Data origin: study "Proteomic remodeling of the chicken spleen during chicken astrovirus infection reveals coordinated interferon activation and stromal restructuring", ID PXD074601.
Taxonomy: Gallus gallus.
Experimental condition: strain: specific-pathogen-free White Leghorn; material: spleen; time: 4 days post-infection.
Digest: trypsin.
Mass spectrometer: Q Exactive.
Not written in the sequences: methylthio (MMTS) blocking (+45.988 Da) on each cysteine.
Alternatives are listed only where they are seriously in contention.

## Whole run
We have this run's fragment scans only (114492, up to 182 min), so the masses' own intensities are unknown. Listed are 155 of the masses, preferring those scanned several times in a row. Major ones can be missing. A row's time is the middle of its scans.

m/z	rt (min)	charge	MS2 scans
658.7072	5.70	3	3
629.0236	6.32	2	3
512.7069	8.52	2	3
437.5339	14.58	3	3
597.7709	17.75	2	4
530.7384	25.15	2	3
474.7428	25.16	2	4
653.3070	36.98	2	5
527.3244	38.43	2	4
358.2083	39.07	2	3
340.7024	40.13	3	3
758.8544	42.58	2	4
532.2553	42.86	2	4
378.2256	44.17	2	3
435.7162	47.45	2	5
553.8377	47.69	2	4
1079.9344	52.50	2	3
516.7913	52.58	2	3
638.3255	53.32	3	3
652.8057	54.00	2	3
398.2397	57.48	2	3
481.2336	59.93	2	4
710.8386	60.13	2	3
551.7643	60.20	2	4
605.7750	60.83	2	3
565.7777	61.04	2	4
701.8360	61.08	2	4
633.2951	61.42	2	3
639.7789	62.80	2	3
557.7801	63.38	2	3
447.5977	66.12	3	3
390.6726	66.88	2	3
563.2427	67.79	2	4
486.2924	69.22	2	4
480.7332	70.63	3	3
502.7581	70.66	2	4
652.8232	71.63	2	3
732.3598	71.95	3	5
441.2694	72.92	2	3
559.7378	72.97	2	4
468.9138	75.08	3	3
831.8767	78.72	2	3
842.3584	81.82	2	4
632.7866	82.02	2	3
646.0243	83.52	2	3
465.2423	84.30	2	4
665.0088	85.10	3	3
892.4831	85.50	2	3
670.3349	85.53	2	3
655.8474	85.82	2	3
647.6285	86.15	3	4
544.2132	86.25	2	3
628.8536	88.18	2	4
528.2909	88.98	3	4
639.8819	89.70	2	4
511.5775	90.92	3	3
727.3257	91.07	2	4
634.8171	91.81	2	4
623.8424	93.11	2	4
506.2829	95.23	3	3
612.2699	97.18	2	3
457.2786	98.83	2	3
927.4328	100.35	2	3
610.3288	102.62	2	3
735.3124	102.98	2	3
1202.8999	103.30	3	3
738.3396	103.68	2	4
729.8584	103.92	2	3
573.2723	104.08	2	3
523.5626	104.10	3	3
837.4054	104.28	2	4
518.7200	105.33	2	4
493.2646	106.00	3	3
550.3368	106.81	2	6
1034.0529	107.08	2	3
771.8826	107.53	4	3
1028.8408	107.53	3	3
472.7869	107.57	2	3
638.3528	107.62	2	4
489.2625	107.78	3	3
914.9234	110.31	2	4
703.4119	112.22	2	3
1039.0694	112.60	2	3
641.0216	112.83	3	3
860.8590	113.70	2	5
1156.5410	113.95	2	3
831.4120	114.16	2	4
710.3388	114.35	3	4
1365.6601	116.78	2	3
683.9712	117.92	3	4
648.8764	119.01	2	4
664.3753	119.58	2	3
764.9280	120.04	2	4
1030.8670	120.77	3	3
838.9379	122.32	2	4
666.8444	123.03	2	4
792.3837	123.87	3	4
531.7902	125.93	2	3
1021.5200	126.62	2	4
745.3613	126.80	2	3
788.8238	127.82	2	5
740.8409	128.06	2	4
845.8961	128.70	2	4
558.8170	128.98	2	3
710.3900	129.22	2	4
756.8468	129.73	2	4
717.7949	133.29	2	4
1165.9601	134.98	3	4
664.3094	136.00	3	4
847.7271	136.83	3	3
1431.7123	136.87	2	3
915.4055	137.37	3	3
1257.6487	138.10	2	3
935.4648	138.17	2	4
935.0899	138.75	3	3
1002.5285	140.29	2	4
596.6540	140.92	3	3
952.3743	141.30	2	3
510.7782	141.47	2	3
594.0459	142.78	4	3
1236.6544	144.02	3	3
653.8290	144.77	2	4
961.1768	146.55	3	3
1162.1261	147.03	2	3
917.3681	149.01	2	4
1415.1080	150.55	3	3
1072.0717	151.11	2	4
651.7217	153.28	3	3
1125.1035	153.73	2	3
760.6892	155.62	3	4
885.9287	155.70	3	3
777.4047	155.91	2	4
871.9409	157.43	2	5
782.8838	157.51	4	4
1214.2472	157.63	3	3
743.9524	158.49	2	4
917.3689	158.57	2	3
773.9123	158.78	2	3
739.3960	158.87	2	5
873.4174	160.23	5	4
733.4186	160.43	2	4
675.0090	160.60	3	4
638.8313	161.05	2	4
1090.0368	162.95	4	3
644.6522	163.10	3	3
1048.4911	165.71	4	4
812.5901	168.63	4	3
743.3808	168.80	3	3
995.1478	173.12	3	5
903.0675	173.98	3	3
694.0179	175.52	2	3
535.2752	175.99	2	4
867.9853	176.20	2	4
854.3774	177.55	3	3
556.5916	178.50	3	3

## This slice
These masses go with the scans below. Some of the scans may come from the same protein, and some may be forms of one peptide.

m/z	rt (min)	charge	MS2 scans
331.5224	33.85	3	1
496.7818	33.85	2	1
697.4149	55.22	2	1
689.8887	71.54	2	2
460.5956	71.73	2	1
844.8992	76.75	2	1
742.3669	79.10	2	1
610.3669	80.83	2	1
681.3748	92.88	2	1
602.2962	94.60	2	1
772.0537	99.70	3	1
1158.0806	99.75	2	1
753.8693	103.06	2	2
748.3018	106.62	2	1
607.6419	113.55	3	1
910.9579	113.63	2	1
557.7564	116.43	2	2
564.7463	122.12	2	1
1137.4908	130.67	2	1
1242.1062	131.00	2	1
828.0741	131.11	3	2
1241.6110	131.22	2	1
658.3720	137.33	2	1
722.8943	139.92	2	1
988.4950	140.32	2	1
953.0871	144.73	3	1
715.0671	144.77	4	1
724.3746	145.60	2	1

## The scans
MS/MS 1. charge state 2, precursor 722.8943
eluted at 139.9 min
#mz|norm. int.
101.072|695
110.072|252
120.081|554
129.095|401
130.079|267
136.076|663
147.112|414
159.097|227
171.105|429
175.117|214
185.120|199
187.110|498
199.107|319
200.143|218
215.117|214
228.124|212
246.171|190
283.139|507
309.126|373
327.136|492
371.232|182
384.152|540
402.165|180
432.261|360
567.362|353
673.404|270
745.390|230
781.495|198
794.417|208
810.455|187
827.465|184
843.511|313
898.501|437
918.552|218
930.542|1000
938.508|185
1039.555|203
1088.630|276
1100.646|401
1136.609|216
Candidates, best first:
- ESQGISGILQWVK	0.99
Protein: Prolyl endopeptidase (PREP, A0A8V0YJW4)
Assigned peaks:
- 101.07: imm Q
- 147.11: y1
- 371.23: int(ISGI)
- 384.15: b4-H2O
- 402.17: b4
- 432.26: y3
- 673.40: y5
- 843.51: y7
- 930.54: y8
- 1100.65: y10

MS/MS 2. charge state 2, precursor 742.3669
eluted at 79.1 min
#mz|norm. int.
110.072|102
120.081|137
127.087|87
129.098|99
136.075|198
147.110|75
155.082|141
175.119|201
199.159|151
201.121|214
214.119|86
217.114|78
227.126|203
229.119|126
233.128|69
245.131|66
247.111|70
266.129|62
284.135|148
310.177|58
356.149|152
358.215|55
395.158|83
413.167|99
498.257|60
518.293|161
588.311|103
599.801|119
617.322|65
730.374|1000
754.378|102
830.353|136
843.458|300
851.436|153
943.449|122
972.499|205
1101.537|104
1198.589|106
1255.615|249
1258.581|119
Candidates, best first:
- VEGPEELPDTLER	0.99
Protein: Prolyl endopeptidase (PREP, A0A8V0YJW4)
Assigned peaks:
- 127.09: int(GP-CO)
- 155.08: int(GP)
- 175.12: y1
- 201.12: a2
- 229.12: b2
- 413.17: int(EGPE)
- 518.29: y4
- 599.80: y10++
- 730.37: y6
- 843.46: y7
- 972.50: y8
- 1101.54: y9
- 1198.59: y10
- 1255.62: y11

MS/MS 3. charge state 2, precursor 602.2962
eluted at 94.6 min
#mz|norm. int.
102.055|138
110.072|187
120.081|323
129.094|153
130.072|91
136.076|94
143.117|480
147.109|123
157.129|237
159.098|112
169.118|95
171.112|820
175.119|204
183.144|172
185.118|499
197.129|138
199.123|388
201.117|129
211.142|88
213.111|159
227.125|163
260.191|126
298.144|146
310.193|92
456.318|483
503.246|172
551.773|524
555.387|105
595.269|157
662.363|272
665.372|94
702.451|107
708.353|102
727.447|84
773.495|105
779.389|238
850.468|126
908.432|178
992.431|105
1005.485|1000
Candidates, best first:
- TPPEAIALCSR	0.99
Protein: Glycogen synthase kinase-3 beta (GSK3A, A0A8V1A1J1)
Assigned peaks:
- 102.06: imm E
- 171.11: a2
- 175.12: y1
- 503.25: y9++
- 551.77: y10++
- 595.27: y5
- 708.35: y6
- 779.39: y7
- 908.43: y8
- 1005.49: y9
Probably mixed in: AVEEAFVPVIK, 2+, precursor 601.35. Ions: y4 456.32, y5 555.39, y6 702.45, y7 773.50

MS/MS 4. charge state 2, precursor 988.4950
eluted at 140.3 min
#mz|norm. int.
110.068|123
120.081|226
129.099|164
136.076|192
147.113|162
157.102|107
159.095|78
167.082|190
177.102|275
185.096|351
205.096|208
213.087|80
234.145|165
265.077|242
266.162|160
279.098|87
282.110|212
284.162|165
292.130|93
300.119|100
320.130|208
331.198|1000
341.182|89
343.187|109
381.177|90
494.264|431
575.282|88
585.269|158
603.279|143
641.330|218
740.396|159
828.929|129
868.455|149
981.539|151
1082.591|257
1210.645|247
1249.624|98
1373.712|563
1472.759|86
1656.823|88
Candidates, best first:
- GFDPSVYQTIQVFYPSK	0.99
Protein: Prolyl endopeptidase (PREP, A0A8V0YJW4)
Assigned peaks:
- 120.08: imm F
- 136.08: imm Y
- 147.11: y1
- 177.10: a2
- 205.10: b2
- 213.09: int(DP)
- 234.15: y2
- 282.11: int(DPS-H2O)
- 284.16: int(PSV)
- 292.13: a3
- 300.12: int(DPS)
- 320.13: b3
- 331.20: y3
- 494.26: y4
- 575.28: a6
- 585.27: b6-H2O
- 603.28: b6
- 641.33: y5
- 740.40: y6
- 828.93: y14++
- 868.46: y7
- 981.54: y8
- 1082.59: y9
- 1210.65: y10
- 1373.71: y11
- 1472.76: y12

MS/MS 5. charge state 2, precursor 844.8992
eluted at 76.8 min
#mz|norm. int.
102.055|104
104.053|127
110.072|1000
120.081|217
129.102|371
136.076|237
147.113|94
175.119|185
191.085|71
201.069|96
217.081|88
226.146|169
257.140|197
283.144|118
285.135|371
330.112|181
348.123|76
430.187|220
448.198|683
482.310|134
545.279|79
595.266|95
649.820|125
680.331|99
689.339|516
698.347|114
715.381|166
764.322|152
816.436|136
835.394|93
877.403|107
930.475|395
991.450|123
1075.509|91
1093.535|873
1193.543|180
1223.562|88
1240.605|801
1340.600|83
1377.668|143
Candidates, best first:
- YFHFYNTGLQNQR picked at isotope +1	0.99
Protein: Prolyl endopeptidase (PREP, A0A8V0YJW4)
Assigned peaks:
- 110.07: imm H
- 120.08: imm F
- 136.08: imm Y
- 175.12: y1
- 257.14: int(FH-CO)
- 283.14: a2
- 285.14: int(FH)
- 430.19: b3-H2O
- 448.20: b3
- 545.28: y4
- 595.27: b4
- 680.33: y11-H2O++
- 689.34: y11++
- 715.38: y6
- 816.44: y7
- 835.39: prec-H2O++
- 930.48: y8
- 1093.54: y9
- 1240.61: y10
- 1377.67: y11

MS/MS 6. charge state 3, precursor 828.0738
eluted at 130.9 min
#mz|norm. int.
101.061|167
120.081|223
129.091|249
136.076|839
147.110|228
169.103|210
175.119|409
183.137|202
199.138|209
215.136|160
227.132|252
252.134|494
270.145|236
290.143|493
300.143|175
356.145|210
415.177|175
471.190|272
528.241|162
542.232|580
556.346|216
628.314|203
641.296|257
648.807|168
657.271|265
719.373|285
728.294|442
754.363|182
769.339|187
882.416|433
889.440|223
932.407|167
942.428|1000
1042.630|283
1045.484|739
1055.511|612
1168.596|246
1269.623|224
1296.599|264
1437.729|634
Candidates, best first:
- LPEEDGIQYPATLLLTADHDDR	0.99
Protein: Prolyl endopeptidase (PREP, A0A8V0YJW4)
Assigned peaks:
- 136.08: imm Y
- 175.12: y1
- 252.13: int(PAT-H2O)
- 270.15: int(PAT)
- 290.14: y2
- 356.15: int(PEE)
- 415.18: y7++
- 542.23: y4
- 657.27: y5
- 719.37: y13++
- 728.29: y6
- 754.36: b7
- 882.42: b8
- 942.43: y8
- 1045.48: b9
- 1055.51: y9
- 1168.60: y10
- 1269.62: y11
- 1296.60: b12-H2O
- 1437.73: y13

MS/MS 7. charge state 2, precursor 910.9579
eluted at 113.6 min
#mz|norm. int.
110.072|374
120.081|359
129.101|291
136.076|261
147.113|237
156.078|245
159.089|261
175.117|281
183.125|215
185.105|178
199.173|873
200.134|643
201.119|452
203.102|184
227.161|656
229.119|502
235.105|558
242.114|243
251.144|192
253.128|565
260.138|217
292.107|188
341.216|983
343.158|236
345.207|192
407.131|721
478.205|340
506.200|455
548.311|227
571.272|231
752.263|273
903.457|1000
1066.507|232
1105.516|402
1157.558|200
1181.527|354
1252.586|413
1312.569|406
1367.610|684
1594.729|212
Candidates, best first:
- LINIDFSDPEESKWK	0.99
Protein: Prolyl endopeptidase (PREP, A0A8V0YJW4)
Assigned peaks:
- 120.08: imm F
- 129.10: y1-H2O
- 147.11: y1
- 159.09: imm W
- 341.22: b3
- 571.27: int(PEESK)
- 903.46: y7
- 1105.52: y9
- 1252.59: y10
- 1367.61: y11
- 1594.73: y13

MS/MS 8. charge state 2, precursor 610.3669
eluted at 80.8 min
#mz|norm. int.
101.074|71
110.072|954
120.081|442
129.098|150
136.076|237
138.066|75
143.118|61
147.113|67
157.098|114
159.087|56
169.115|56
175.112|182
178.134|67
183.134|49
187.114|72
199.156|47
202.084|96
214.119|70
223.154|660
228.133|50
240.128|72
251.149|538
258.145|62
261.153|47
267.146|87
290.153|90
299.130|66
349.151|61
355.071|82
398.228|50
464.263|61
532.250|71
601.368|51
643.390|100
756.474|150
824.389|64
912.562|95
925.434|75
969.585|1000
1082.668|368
Candidates, best first:
- HLGGVLAVANIR	0.90
Protein: Prolyl endopeptidase (PREP, A0A8V0YJW4)
Assigned peaks:
- 110.07: imm H
- 157.10: int(GV)
- 214.12: int(GGV)
- 223.15: a2
- 228.13: int(NI)
- 251.15: b2
- 464.26: b5
- 601.37: prec-H2O++
- 643.39: y6
- 756.47: y7
- 912.56: y9
- 969.59: y10
- 1082.67: y11

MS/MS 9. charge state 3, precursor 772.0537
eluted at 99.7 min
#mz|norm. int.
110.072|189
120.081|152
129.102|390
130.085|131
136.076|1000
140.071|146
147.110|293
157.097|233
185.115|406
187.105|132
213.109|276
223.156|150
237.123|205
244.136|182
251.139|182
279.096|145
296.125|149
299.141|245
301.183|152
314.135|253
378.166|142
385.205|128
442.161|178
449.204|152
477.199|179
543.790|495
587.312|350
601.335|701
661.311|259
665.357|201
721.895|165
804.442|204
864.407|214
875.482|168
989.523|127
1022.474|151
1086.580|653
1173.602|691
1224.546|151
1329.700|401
Candidates, best first:
- ETTYYDVLGVSPNASAEELKK	0.90
Protein: DnaJ homolog subfamily A member 1 (DNAJA1, A0A1L1RZR2)
Assigned peaks:
- 129.10: y1-H2O
- 130.09: y1-NH3
- 136.08: imm Y
- 147.11: y1
- 157.10: int(GV)
- 187.11: int(VS)
- 279.10: int(YD)
- 314.14: b3-H2O
- 378.17: int(YDV)
- 385.21: int(DVLG)
- 442.16: int(YYD)
- 477.20: b4-H2O
- 543.79: y10++
- 587.31: y11++
- 665.36: y13++
- 721.90: y14++
- 804.44: y7
- 875.48: y8
- 989.52: y9
- 1086.58: y10
- 1173.60: y11
- 1329.70: y13

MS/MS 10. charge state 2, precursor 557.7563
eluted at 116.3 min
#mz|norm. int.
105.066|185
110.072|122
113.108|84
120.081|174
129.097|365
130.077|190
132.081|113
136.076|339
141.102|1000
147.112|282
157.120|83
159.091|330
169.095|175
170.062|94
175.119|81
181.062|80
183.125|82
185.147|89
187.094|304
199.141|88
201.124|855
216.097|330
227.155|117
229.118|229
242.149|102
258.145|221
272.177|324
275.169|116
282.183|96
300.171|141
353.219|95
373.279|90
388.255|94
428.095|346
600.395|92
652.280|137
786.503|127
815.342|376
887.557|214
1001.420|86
Candidates, best first:
- LWYCDLQK	0.99
Protein: Prolyl endopeptidase (PREP, A0A8V0YJW4)
Assigned peaks:
- 136.08: imm Y
- 147.11: y1
- 159.09: imm W
- 258.15: y2-NH3
- 272.18: a2
- 275.17: y2
- 300.17: b2
- 388.26: y3
- 428.10: int(YCD)
- 652.28: y5
- 815.34: y6
- 1001.42: y7

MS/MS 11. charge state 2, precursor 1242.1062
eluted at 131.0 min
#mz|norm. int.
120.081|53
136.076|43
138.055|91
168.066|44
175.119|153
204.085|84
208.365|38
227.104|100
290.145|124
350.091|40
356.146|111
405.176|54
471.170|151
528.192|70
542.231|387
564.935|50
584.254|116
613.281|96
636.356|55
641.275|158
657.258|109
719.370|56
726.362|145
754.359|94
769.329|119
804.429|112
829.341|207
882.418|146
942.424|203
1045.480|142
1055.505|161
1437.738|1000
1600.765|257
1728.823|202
Candidates, best first:
- LPEEDGIQYPATLLLTADHDDR picked at isotope +1	0.99
Protein: Prolyl endopeptidase (PREP, A0A8V0YJW4)
Assigned peaks:
- 136.08: imm Y
- 175.12: y1
- 227.10: int(PE)
- 290.15: y2
- 356.15: int(PEE)
- 405.18: y3
- 471.17: int(PEED)
- 528.19: int(PEEDG)
- 542.23: y4
- 584.25: b5
- 613.28: a6
- 641.28: b6
- 657.26: y5
- 719.37: y13++
- 726.36: a7
- 754.36: b7
- 829.34: y7
- 882.42: b8
- 942.42: y8
- 1045.48: b9
- 1055.51: y9
- 1437.74: y13

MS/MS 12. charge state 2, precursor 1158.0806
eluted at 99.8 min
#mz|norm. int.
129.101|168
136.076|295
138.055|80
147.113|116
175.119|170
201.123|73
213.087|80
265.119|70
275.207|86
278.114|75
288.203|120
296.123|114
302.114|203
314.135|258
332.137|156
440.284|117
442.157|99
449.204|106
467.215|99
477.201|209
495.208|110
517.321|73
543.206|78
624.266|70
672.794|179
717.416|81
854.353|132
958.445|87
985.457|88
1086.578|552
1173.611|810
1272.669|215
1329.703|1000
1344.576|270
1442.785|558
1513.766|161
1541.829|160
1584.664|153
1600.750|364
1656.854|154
Candidates, best first:
- ETTYYDVLGVSPNASAEELKK picked at isotope +1	0.99
Protein: DnaJ homolog subfamily A member 1 (DNAJA1, A0A1L1RZR2)
Assigned peaks:
- 129.10: y1-H2O
- 136.08: imm Y
- 147.11: y1
- 213.09: b2-H2O
- 265.12: int(TY)
- 275.21: y2
- 314.14: b3-H2O
- 467.22: a4
- 477.20: b4-H2O
- 495.21: b4
- 543.21: int(TYYD)
- 717.42: y6
- 854.35: b7-H2O
- 985.46: b8
- 1086.58: y10
- 1173.61: y11
- 1272.67: y12
- 1329.70: y13
- 1442.79: y14
- 1541.83: y15
- 1656.85: y16

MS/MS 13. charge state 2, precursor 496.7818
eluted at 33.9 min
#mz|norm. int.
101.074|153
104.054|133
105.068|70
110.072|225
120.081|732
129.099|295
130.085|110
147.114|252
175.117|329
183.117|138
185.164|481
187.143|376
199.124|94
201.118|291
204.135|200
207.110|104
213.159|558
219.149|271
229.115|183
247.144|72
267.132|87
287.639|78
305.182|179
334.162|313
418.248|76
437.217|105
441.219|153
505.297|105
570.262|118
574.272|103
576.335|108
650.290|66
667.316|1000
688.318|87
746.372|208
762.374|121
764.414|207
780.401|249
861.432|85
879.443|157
Candidates, best first:
- VLIPEHER	0.99
Protein: Prolyl endopeptidase (PREP, A0A8V0YJW4)
Assigned peaks:
- 110.07: imm H
- 175.12: y1
- 185.16: a2
- 213.16: b2
- 334.16: y5++
- 441.22: y3
- 570.26: y4
- 650.29: y5-NH3
- 667.32: y5
- 780.40: y6
Probably mixed in: LDSTASISAK, 2+, precursor 496.77. Ions: y1 147.11, y3 305.18, y5 505.30, y6 576.34, y8 764.41, y9 879.44

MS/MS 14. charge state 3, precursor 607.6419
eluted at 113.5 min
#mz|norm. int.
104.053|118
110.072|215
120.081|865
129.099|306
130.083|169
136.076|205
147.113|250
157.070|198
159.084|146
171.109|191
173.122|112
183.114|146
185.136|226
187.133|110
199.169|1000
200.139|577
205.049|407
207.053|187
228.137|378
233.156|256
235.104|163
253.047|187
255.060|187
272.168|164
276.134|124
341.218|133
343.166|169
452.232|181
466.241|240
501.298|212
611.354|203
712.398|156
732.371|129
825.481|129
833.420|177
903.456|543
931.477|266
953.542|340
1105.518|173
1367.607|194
Same neutral mass as scan 7, in a different charge state and at about the same time. Recurring here: that scan's b3, y1, y7, y9 and y11.
Candidates, best first:
- LINIDFSDPEESKWK	0.90
Protein: Prolyl endopeptidase (PREP, A0A8V0YJW4)
Assigned peaks:
- 120.08: imm F
- 147.11: y1
- 341.22: b3
- 452.23: y7++
- 903.46: y7
- 1105.52: y9
- 1367.61: y11
Probably mixed in: LFGALTPLEPR, 2+, precursor 607.35. Ions: y5 611.35, y6 712.40, y7 825.48, y9 953.54

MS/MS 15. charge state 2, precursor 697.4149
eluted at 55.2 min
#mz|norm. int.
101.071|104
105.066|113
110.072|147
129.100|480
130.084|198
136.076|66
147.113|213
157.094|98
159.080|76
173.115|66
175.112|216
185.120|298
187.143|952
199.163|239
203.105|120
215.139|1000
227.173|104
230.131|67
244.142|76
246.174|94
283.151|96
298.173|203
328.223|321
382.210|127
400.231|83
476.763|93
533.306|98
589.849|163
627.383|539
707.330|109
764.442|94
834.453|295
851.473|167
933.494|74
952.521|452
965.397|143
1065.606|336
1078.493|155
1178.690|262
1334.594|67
Candidates, best first:
- TIIITSHPGQVVK picked at isotope +1	0.99
Protein: DnaJ homolog subfamily A member 1 (DNAJA1, A0A1L1RZR2)
Assigned peaks:
- 101.07: imm Q
- 110.07: imm H
- 130.08: y1-NH3
- 147.11: y1
- 187.14: a2
- 215.14: b2
- 227.17: int(II)
- 328.22: b3
- 382.21: int(PGQV)
- 476.76: y9++
- 533.31: y10++
- 589.85: y11++
- 627.38: y6
- 764.44: y7
- 834.45: y8-NH3
- 851.47: y8
- 952.52: y9
- 1065.61: y10
- 1178.69: y11

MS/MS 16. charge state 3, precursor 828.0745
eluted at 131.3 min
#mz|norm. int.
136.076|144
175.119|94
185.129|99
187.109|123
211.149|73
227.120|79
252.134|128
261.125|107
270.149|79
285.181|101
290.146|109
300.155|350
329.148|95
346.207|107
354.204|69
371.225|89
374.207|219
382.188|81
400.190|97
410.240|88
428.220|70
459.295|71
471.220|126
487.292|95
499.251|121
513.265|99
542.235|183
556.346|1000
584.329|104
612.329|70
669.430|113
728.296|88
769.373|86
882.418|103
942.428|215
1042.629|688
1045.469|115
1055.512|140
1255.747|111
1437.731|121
Same precursor as scan 6 and at about the same time. The peaks in common include that scan's b8, y1, y2, y4, y6, y8, y9 and y13.
Candidates, best first:
- LPEEDGIQYPATLLLTADHDDR	0.90
Protein: Prolyl endopeptidase (PREP, A0A8V0YJW4)
Assigned peaks:
- 136.08: imm Y
- 175.12: y1
- 290.15: y2
- 542.24: y4
- 728.30: y6
- 882.42: b8
- 942.43: y8
- 1055.51: y9
- 1437.73: y13

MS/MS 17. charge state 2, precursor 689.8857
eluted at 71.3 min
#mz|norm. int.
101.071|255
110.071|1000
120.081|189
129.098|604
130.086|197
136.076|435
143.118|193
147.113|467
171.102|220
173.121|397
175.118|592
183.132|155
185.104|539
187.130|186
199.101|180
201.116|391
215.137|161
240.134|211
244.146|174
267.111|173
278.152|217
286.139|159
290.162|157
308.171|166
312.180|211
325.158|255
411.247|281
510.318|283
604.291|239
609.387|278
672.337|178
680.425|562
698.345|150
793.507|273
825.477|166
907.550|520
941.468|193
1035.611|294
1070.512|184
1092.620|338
Candidates, best first:
- QTNPLLIHVDTK	0.90
Protein: Prolyl endopeptidase (PREP, A0A8V0YJW4)
Assigned peaks:
- 101.07: a1
- 110.07: imm H
- 130.09: y1-NH3
- 147.11: y1
- 825.48: y7
- 1035.61: y9

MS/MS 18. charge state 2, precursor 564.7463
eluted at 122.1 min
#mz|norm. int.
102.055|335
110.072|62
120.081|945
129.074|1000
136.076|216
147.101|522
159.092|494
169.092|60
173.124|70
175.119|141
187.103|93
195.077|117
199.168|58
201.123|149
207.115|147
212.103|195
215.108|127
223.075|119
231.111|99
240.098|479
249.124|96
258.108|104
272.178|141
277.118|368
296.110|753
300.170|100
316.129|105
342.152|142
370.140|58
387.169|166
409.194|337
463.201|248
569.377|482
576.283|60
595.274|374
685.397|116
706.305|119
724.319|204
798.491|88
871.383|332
Candidates, best first:
- EQFEWLCK	0.99
Protein: Prolyl endopeptidase (PREP, A0A8V0YJW4)
Assigned peaks:
- 102.06: a1
- 120.08: imm F
- 159.09: imm W
- 240.10: b2-H2O
- 249.12: int(FE-CO)
- 258.11: b2
- 272.18: int(WL-CO)
- 277.12: int(FE)
- 296.11: y2
- 300.17: int(WL)
- 316.13: int(EW)
- 387.17: b3-H2O
- 409.19: y3
- 463.20: int(FEW)
- 576.28: int(FEWL)
- 595.27: y4
- 706.31: y5-H2O
- 724.32: y5
- 871.38: y6

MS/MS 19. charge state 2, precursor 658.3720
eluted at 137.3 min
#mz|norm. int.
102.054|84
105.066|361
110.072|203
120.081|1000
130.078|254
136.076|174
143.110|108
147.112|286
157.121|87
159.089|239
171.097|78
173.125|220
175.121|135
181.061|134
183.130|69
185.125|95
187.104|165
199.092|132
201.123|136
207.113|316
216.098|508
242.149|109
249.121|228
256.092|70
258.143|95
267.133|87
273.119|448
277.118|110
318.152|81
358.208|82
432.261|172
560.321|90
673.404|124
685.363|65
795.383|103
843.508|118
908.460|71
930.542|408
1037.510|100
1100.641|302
Relative to scan 1, this peptide measures about 129.04 Da lighter. Recurring here: that scan's y1, y3, y5, y7, y8 and y10. Shifted by that mass: scan 1's b4 to 273.12 (b3 here).
Candidates, best first:
- SQGISGILQWVK	0.99
Protein: Prolyl endopeptidase (PREP, A0A8V0YJW4)
Assigned peaks:
- 147.11: y1
- 216.10: b2
- 256.09: b3-NH3
- 258.14: int(GIS)
- 273.12: b3
- 432.26: y3
- 560.32: y4
- 673.40: y5
- 843.51: y7
- 930.54: y8
- 1100.64: y10

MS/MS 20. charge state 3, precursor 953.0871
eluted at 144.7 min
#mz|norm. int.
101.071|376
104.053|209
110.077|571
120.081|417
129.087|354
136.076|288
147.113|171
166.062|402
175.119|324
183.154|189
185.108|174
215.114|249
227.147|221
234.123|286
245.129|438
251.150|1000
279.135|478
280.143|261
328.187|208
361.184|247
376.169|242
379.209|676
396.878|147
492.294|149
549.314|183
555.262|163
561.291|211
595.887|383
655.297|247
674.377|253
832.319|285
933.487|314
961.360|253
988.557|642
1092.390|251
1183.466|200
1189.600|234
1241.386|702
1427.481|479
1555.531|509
Candidates, best first:
- IHQIGPGMVQQIQSVCMECQGHGER	0.99
Protein: DnaJ homolog subfamily A member 1 (DNAJA1, A0A1L1RZR2)
Assigned peaks:
- 101.07: imm Q
- 104.05: imm M
- 175.12: y1
- 251.15: b2
- 361.18: y3
- 379.21: b3
- 492.29: b4
- 549.31: b5
- 555.26: y5
- 832.32: y7
- 933.49: b9
- 961.36: y8
- 1092.39: y9
- 1183.47: y21++
- 1189.60: b11
- 1241.39: y10
- 1427.48: y12
- 1555.53: y13

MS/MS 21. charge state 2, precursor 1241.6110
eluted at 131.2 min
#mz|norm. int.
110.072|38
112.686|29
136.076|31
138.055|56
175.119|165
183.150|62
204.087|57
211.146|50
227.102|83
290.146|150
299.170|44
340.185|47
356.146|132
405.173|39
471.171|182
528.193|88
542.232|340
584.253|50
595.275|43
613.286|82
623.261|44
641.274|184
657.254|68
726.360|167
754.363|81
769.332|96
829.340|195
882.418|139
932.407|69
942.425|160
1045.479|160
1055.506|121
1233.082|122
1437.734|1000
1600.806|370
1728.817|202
Same neutral mass as scan 16, in a different charge state and at about the same time. Recurring here: that scan's b8, y1, y2, y4, y8, y9 and y13.
Candidates, best first:
- LPEEDGIQYPATLLLTADHDDR	0.99
Protein: Prolyl endopeptidase (PREP, A0A8V0YJW4)
Assigned peaks:
- 110.07: imm H
- 136.08: imm Y
- 175.12: y1
- 183.15: a2
- 211.15: b2
- 227.10: int(PE)
- 290.15: y2
- 299.17: int(GIQ)
- 340.19: b3
- 356.15: int(PEE)
- 405.17: y3
- 471.17: int(PEED)
- 528.19: int(PEEDG)
- 542.23: y4
- 584.25: b5
- 623.26: b6-H2O
- 641.27: b6
- 657.25: y5
- 726.36: a7
- 754.36: b7
- 829.34: y7
- 882.42: b8
- 942.43: y8
- 1045.48: b9
- 1055.51: y9
- 1233.08: prec-NH3++
- 1437.73: y13
- 1600.81: y14

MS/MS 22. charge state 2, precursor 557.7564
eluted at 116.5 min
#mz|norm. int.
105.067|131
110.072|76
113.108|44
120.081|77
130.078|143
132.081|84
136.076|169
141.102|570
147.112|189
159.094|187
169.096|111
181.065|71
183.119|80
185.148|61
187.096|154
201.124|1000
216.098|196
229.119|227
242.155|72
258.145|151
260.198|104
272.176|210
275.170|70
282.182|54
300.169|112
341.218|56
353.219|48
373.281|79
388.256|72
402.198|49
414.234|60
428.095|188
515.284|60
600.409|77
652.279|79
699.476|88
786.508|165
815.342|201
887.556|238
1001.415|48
The same precursor as scan 10 and at about the same time. Shared peaks include that scan's b2, y1, y2, y3, y5, y6 and y7.
Candidates, best first:
- LWYCDLQK	0.99
Protein: Prolyl endopeptidase (PREP, A0A8V0YJW4)
Assigned peaks:
- 136.08: imm Y
- 147.11: y1
- 159.09: imm W
- 258.15: y2-NH3
- 272.18: a2
- 275.17: y2
- 300.17: b2
- 388.26: y3
- 428.10: int(YCD)
- 652.28: y5
- 815.34: y6
- 1001.42: y7

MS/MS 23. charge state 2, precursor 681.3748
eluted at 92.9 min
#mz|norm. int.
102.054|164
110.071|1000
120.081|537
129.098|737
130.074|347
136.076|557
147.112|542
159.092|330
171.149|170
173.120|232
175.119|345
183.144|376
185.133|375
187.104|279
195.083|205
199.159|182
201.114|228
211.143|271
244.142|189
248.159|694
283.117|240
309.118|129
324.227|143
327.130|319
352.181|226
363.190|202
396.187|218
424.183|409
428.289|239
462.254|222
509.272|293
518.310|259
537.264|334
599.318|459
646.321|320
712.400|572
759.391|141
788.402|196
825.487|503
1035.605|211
Against scan 17, this peptide measures about 17.02 Da lighter. Recurring here: scan 17's y1, y7 and y9.
Candidates, best first:
- [-17.0265]-QTNPLLIHVDTK	0.99
Protein: Prolyl endopeptidase (PREP, A0A8V0YJW4)
Assigned peaks:
- 110.07: imm H
- 147.11: y1
- 211.14: int(PL)
- 248.16: y2
- 309.12: b3-H2O
- 324.23: int(PLL)
- 327.13: b3
- 363.19: y3
- 396.19: a4
- 424.18: b4
- 462.25: y4
- 509.27: a5
- 518.31: y9++
- 537.26: b5
- 599.32: y5
- 712.40: y6
- 825.49: y7
- 1035.61: y9

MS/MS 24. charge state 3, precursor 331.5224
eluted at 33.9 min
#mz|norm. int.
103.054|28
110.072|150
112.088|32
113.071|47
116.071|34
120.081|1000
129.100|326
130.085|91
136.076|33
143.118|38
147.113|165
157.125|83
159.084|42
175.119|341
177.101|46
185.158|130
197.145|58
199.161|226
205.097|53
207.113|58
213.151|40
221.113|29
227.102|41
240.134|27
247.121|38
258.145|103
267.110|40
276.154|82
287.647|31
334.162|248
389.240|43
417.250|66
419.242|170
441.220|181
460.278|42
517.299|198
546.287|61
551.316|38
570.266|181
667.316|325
The same neutral mass as scan 13, in a different charge state and at about the same time. Recurring here: that scan's y1, y3, y4, y5 and y5++.
Candidates, best first:
- VLIPEHER	0.95
Protein: Prolyl endopeptidase (PREP, A0A8V0YJW4)
Assigned peaks:
- 110.07: imm H
- 112.09: imm R-NH3
- 175.12: y1
- 221.11: y3++
- 334.16: y5++
- 441.22: y3
- 570.27: y4
- 667.32: y5

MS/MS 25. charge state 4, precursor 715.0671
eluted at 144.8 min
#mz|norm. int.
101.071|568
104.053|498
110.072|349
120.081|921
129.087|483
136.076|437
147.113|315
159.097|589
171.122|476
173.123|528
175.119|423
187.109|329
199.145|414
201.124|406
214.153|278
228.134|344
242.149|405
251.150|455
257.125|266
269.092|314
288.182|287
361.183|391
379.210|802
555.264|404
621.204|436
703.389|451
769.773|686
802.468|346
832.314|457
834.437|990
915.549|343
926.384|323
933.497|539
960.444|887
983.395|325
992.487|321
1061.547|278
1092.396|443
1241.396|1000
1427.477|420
Same neutral mass as scan 20, at another charge and at about the same time. Recurring here: scan 20's b3, b9, y1, y3, y5, y7, y9 and y10.
Candidates, best first:
- IHQIGPGMVQQIQSVCMECQGHGER	0.99
Protein: DnaJ homolog subfamily A member 1 (DNAJA1, A0A1L1RZR2)
Assigned peaks:
- 101.07: imm Q
- 104.05: imm M
- 110.07: imm H
- 175.12: y1
- 187.11: int(SV)
- 214.15: int(QI-CO)
- 228.13: int(VQ)
- 242.15: int(QI)
- 251.15: b2
- 257.13: int(QQ)
- 361.18: y3
- 379.21: b3
- 555.26: y5
- 621.20: y10++
- 703.39: b7
- 769.77: y13-NH3++
- 832.31: y7
- 834.44: b8
- 933.50: b9
- 1061.55: b10
- 1092.40: y9
- 1241.40: y10

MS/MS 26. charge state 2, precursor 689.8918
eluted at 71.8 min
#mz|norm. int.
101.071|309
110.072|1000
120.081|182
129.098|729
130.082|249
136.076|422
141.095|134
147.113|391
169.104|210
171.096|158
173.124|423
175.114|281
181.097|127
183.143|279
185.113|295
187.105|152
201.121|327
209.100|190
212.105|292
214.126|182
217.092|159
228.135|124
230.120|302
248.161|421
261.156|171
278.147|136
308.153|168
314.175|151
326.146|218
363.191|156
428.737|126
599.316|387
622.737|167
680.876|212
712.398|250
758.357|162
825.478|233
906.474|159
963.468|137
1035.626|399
Same precursor as scan 17. The peaks in common include scan 17's y1, y7 and y9.
Candidates, best first:
- QTNPLLIHVDTK	0.90
Protein: Prolyl endopeptidase (PREP, A0A8V0YJW4)
Assigned peaks:
- 101.07: a1
- 110.07: imm H
- 147.11: y1
- 212.11: b2-H2O
- 248.16: y2
- 326.15: b3-H2O
- 363.19: y3
- 599.32: y5
- 680.88: prec-H2O++
- 712.40: y6
- 825.48: y7
- 1035.63: y9

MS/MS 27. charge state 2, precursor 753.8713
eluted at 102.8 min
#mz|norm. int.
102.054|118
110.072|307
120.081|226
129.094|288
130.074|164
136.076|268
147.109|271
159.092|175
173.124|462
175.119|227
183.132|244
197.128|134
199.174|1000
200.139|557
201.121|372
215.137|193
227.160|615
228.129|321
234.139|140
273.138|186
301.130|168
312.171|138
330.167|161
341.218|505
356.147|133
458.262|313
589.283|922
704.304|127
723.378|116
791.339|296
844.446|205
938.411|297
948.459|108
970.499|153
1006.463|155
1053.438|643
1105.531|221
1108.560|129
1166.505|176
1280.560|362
Relative to scan 7, the neutral mass is about 314.17 Da lighter. Shared peaks include that scan's b3. Moved by the same mass: scan 7's y7 to 589.28 (y5 here), y9 to 791.34 (y7 here), y10 to 938.41 (y8 here), y11 to 1053.44 (y9 here), y13 to 1280.56 (y11 here).
Candidates, best first:
- LINIDFSDPEESK	0.99
Protein: Prolyl endopeptidase (PREP, A0A8V0YJW4)
Assigned peaks:
- 102.05: imm E
- 120.08: imm F
- 341.22: b3
- 356.15: int(PEE)
- 589.28: y5
- 704.30: y6
- 791.34: y7
- 938.41: y8
- 1053.44: y9
- 1166.51: y10
- 1280.56: y11

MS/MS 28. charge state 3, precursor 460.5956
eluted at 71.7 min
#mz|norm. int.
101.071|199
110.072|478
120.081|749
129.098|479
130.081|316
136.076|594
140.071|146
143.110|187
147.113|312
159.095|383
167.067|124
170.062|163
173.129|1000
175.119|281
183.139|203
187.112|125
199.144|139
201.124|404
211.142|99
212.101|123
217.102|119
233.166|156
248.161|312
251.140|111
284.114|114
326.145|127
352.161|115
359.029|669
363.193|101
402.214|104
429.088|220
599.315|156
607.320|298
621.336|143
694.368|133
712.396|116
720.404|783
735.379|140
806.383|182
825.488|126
Candidates, best first:
- QTNPLLIHVDTK picked at isotope +1	0.99
Protein: Prolyl endopeptidase (PREP, A0A8V0YJW4)
Assigned peaks:
- 101.07: a1
- 110.07: imm H
- 147.11: y1
- 212.10: b2-H2O
- 248.16: y2
- 326.15: b3-H2O
- 363.19: y3
- 599.32: y5
- 712.40: y6
- 825.49: y7

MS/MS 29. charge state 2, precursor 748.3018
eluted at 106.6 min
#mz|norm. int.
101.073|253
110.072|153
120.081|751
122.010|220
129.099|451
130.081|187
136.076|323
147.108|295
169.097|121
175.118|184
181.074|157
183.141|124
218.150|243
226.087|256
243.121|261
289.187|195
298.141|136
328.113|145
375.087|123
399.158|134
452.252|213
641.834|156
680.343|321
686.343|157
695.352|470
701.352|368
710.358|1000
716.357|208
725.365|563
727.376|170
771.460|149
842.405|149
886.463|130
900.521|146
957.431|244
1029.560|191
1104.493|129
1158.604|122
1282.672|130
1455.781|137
Candidates, best first:
- QNCFDDFQYAAK	0.99
Protein: Prolyl endopeptidase (PREP, A0A8V0YJW4)
Assigned peaks:
- 120.08: imm F
- 136.08: imm Y
- 218.15: y2
- 289.19: y3
- 452.25: y4
- 727.38: y6
- 842.41: y7
- 957.43: y8
- 1104.49: y9

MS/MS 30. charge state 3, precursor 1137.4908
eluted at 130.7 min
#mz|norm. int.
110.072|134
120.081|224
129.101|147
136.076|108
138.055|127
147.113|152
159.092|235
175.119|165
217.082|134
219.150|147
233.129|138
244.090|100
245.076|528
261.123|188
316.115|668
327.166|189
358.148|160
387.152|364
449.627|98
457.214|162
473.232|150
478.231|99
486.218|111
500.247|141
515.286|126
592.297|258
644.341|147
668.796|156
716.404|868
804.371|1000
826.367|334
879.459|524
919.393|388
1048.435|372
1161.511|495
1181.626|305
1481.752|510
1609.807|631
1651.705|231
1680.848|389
Candidates, best first:
- DEAAVLDYHGHQISDPYCWLEDPDSEQTK picked at isotope +3	0.90
Protein: Prolyl endopeptidase (PREP, A0A8V0YJW4)
Assigned peaks:
- 110.07: imm H
- 129.10: y1-H2O
- 136.08: imm Y
- 147.11: y1
- 159.09: imm W
- 217.08: a2
- 233.13: int(PY-CO)
- 245.08: b2
- 261.12: int(PY)
- 316.12: b3
- 358.15: int(YHG)
- 387.15: b4
- 486.22: b5
- 592.30: y5
- 668.80: b12++
- 804.37: y7
- 826.37: b15++
- 919.39: y8
- 1048.44: y9
- 1161.51: y10
- 1651.71: b15

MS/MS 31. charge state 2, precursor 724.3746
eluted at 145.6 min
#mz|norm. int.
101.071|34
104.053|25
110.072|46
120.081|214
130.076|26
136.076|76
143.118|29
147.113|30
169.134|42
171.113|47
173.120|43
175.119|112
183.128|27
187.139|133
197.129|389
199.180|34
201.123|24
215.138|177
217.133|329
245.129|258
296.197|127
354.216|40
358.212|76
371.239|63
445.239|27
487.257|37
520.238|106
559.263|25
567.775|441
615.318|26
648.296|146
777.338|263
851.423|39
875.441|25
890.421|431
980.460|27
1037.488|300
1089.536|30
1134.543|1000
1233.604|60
Candidates, best first:
- LTVPFLEQCPVR	0.99
Protein: Prolyl endopeptidase (PREP, A0A8V0YJW4)
Assigned peaks:
- 101.07: imm Q
- 120.08: imm F
- 175.12: y1
- 197.13: b2-H2O
- 201.12: int(TV)
- 215.14: b2
- 217.13: int(PF-CO)
- 245.13: int(PF)
- 296.20: b3-H2O
- 354.22: y3-NH3
- 358.21: int(PFL)
- 371.24: y3
- 487.26: int(PFLE)
- 520.24: y4
- 559.26: y9-NH3++
- 567.78: y9++
- 648.30: y5
- 777.34: y6
- 890.42: y7
- 1037.49: y8
- 1134.54: y9
- 1233.60: y10

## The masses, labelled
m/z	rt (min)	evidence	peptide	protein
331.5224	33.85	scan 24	VLIPEHER	PREP
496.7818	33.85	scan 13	VLIPEHER	PREP
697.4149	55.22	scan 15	TIIITSHPGQVVK picked at isotope +1	DNAJA1
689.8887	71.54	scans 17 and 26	QTNPLLIHVDTK	PREP
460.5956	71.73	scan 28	QTNPLLIHVDTK picked at isotope +1	PREP
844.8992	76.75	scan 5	YFHFYNTGLQNQR picked at isotope +1	PREP
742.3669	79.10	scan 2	VEGPEELPDTLER	PREP
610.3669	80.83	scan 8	HLGGVLAVANIR	PREP
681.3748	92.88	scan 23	[-17.0265]-QTNPLLIHVDTK	PREP
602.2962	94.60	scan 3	TPPEAIALCSR	GSK3A
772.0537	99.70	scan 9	ETTYYDVLGVSPNASAEELKK	DNAJA1
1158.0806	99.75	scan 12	ETTYYDVLGVSPNASAEELKK picked at isotope +1	DNAJA1
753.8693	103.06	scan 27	LINIDFSDPEESK	PREP
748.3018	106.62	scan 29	QNCFDDFQYAAK	PREP
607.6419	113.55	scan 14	LINIDFSDPEESKWK	PREP
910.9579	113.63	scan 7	LINIDFSDPEESKWK	PREP
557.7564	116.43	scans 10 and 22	LWYCDLQK	PREP
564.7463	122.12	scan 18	EQFEWLCK	PREP
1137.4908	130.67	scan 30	DEAAVLDYHGHQISDPYCWLEDPDSEQTK picked at isotope +3	PREP
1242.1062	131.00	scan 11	LPEEDGIQYPATLLLTADHDDR picked at isotope +1	PREP
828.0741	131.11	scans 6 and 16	LPEEDGIQYPATLLLTADHDDR	PREP
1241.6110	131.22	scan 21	LPEEDGIQYPATLLLTADHDDR	PREP
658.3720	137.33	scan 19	SQGISGILQWVK	PREP
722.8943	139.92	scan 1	ESQGISGILQWVK	PREP
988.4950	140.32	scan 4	GFDPSVYQTIQVFYPSK	PREP
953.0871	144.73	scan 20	IHQIGPGMVQQIQSVCMECQGHGER	DNAJA1
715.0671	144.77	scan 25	IHQIGPGMVQQIQSVCMECQGHGER	DNAJA1
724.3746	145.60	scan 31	LTVPFLEQCPVR	PREP

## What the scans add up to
- Scans 1, 2, 4, 5, 6, 7, 8, 10, 11, 13, 14, 16, 17, 18, 19, 21, 22, 23, 24, 26, 27, 28, 29, 30 and 31: 16 peptides of Prolyl endopeptidase (PREP, A0A8V0YJW4). These scans cover residues 55-83, 92-103, 138-150, 210-222, 313-333, 365-387, 481-497, 546-557, 576-587, 658-665, 674-695 and 718-729 of its 762 residues.
- Scans 9, 12, 15, 20 and 25: 3 peptides of DnaJ homolog subfamily A member 1 (DNAJA1, A0A1L1RZR2). These scans cover residues 40-60, 198-222 and 320-332 of its 433 residues.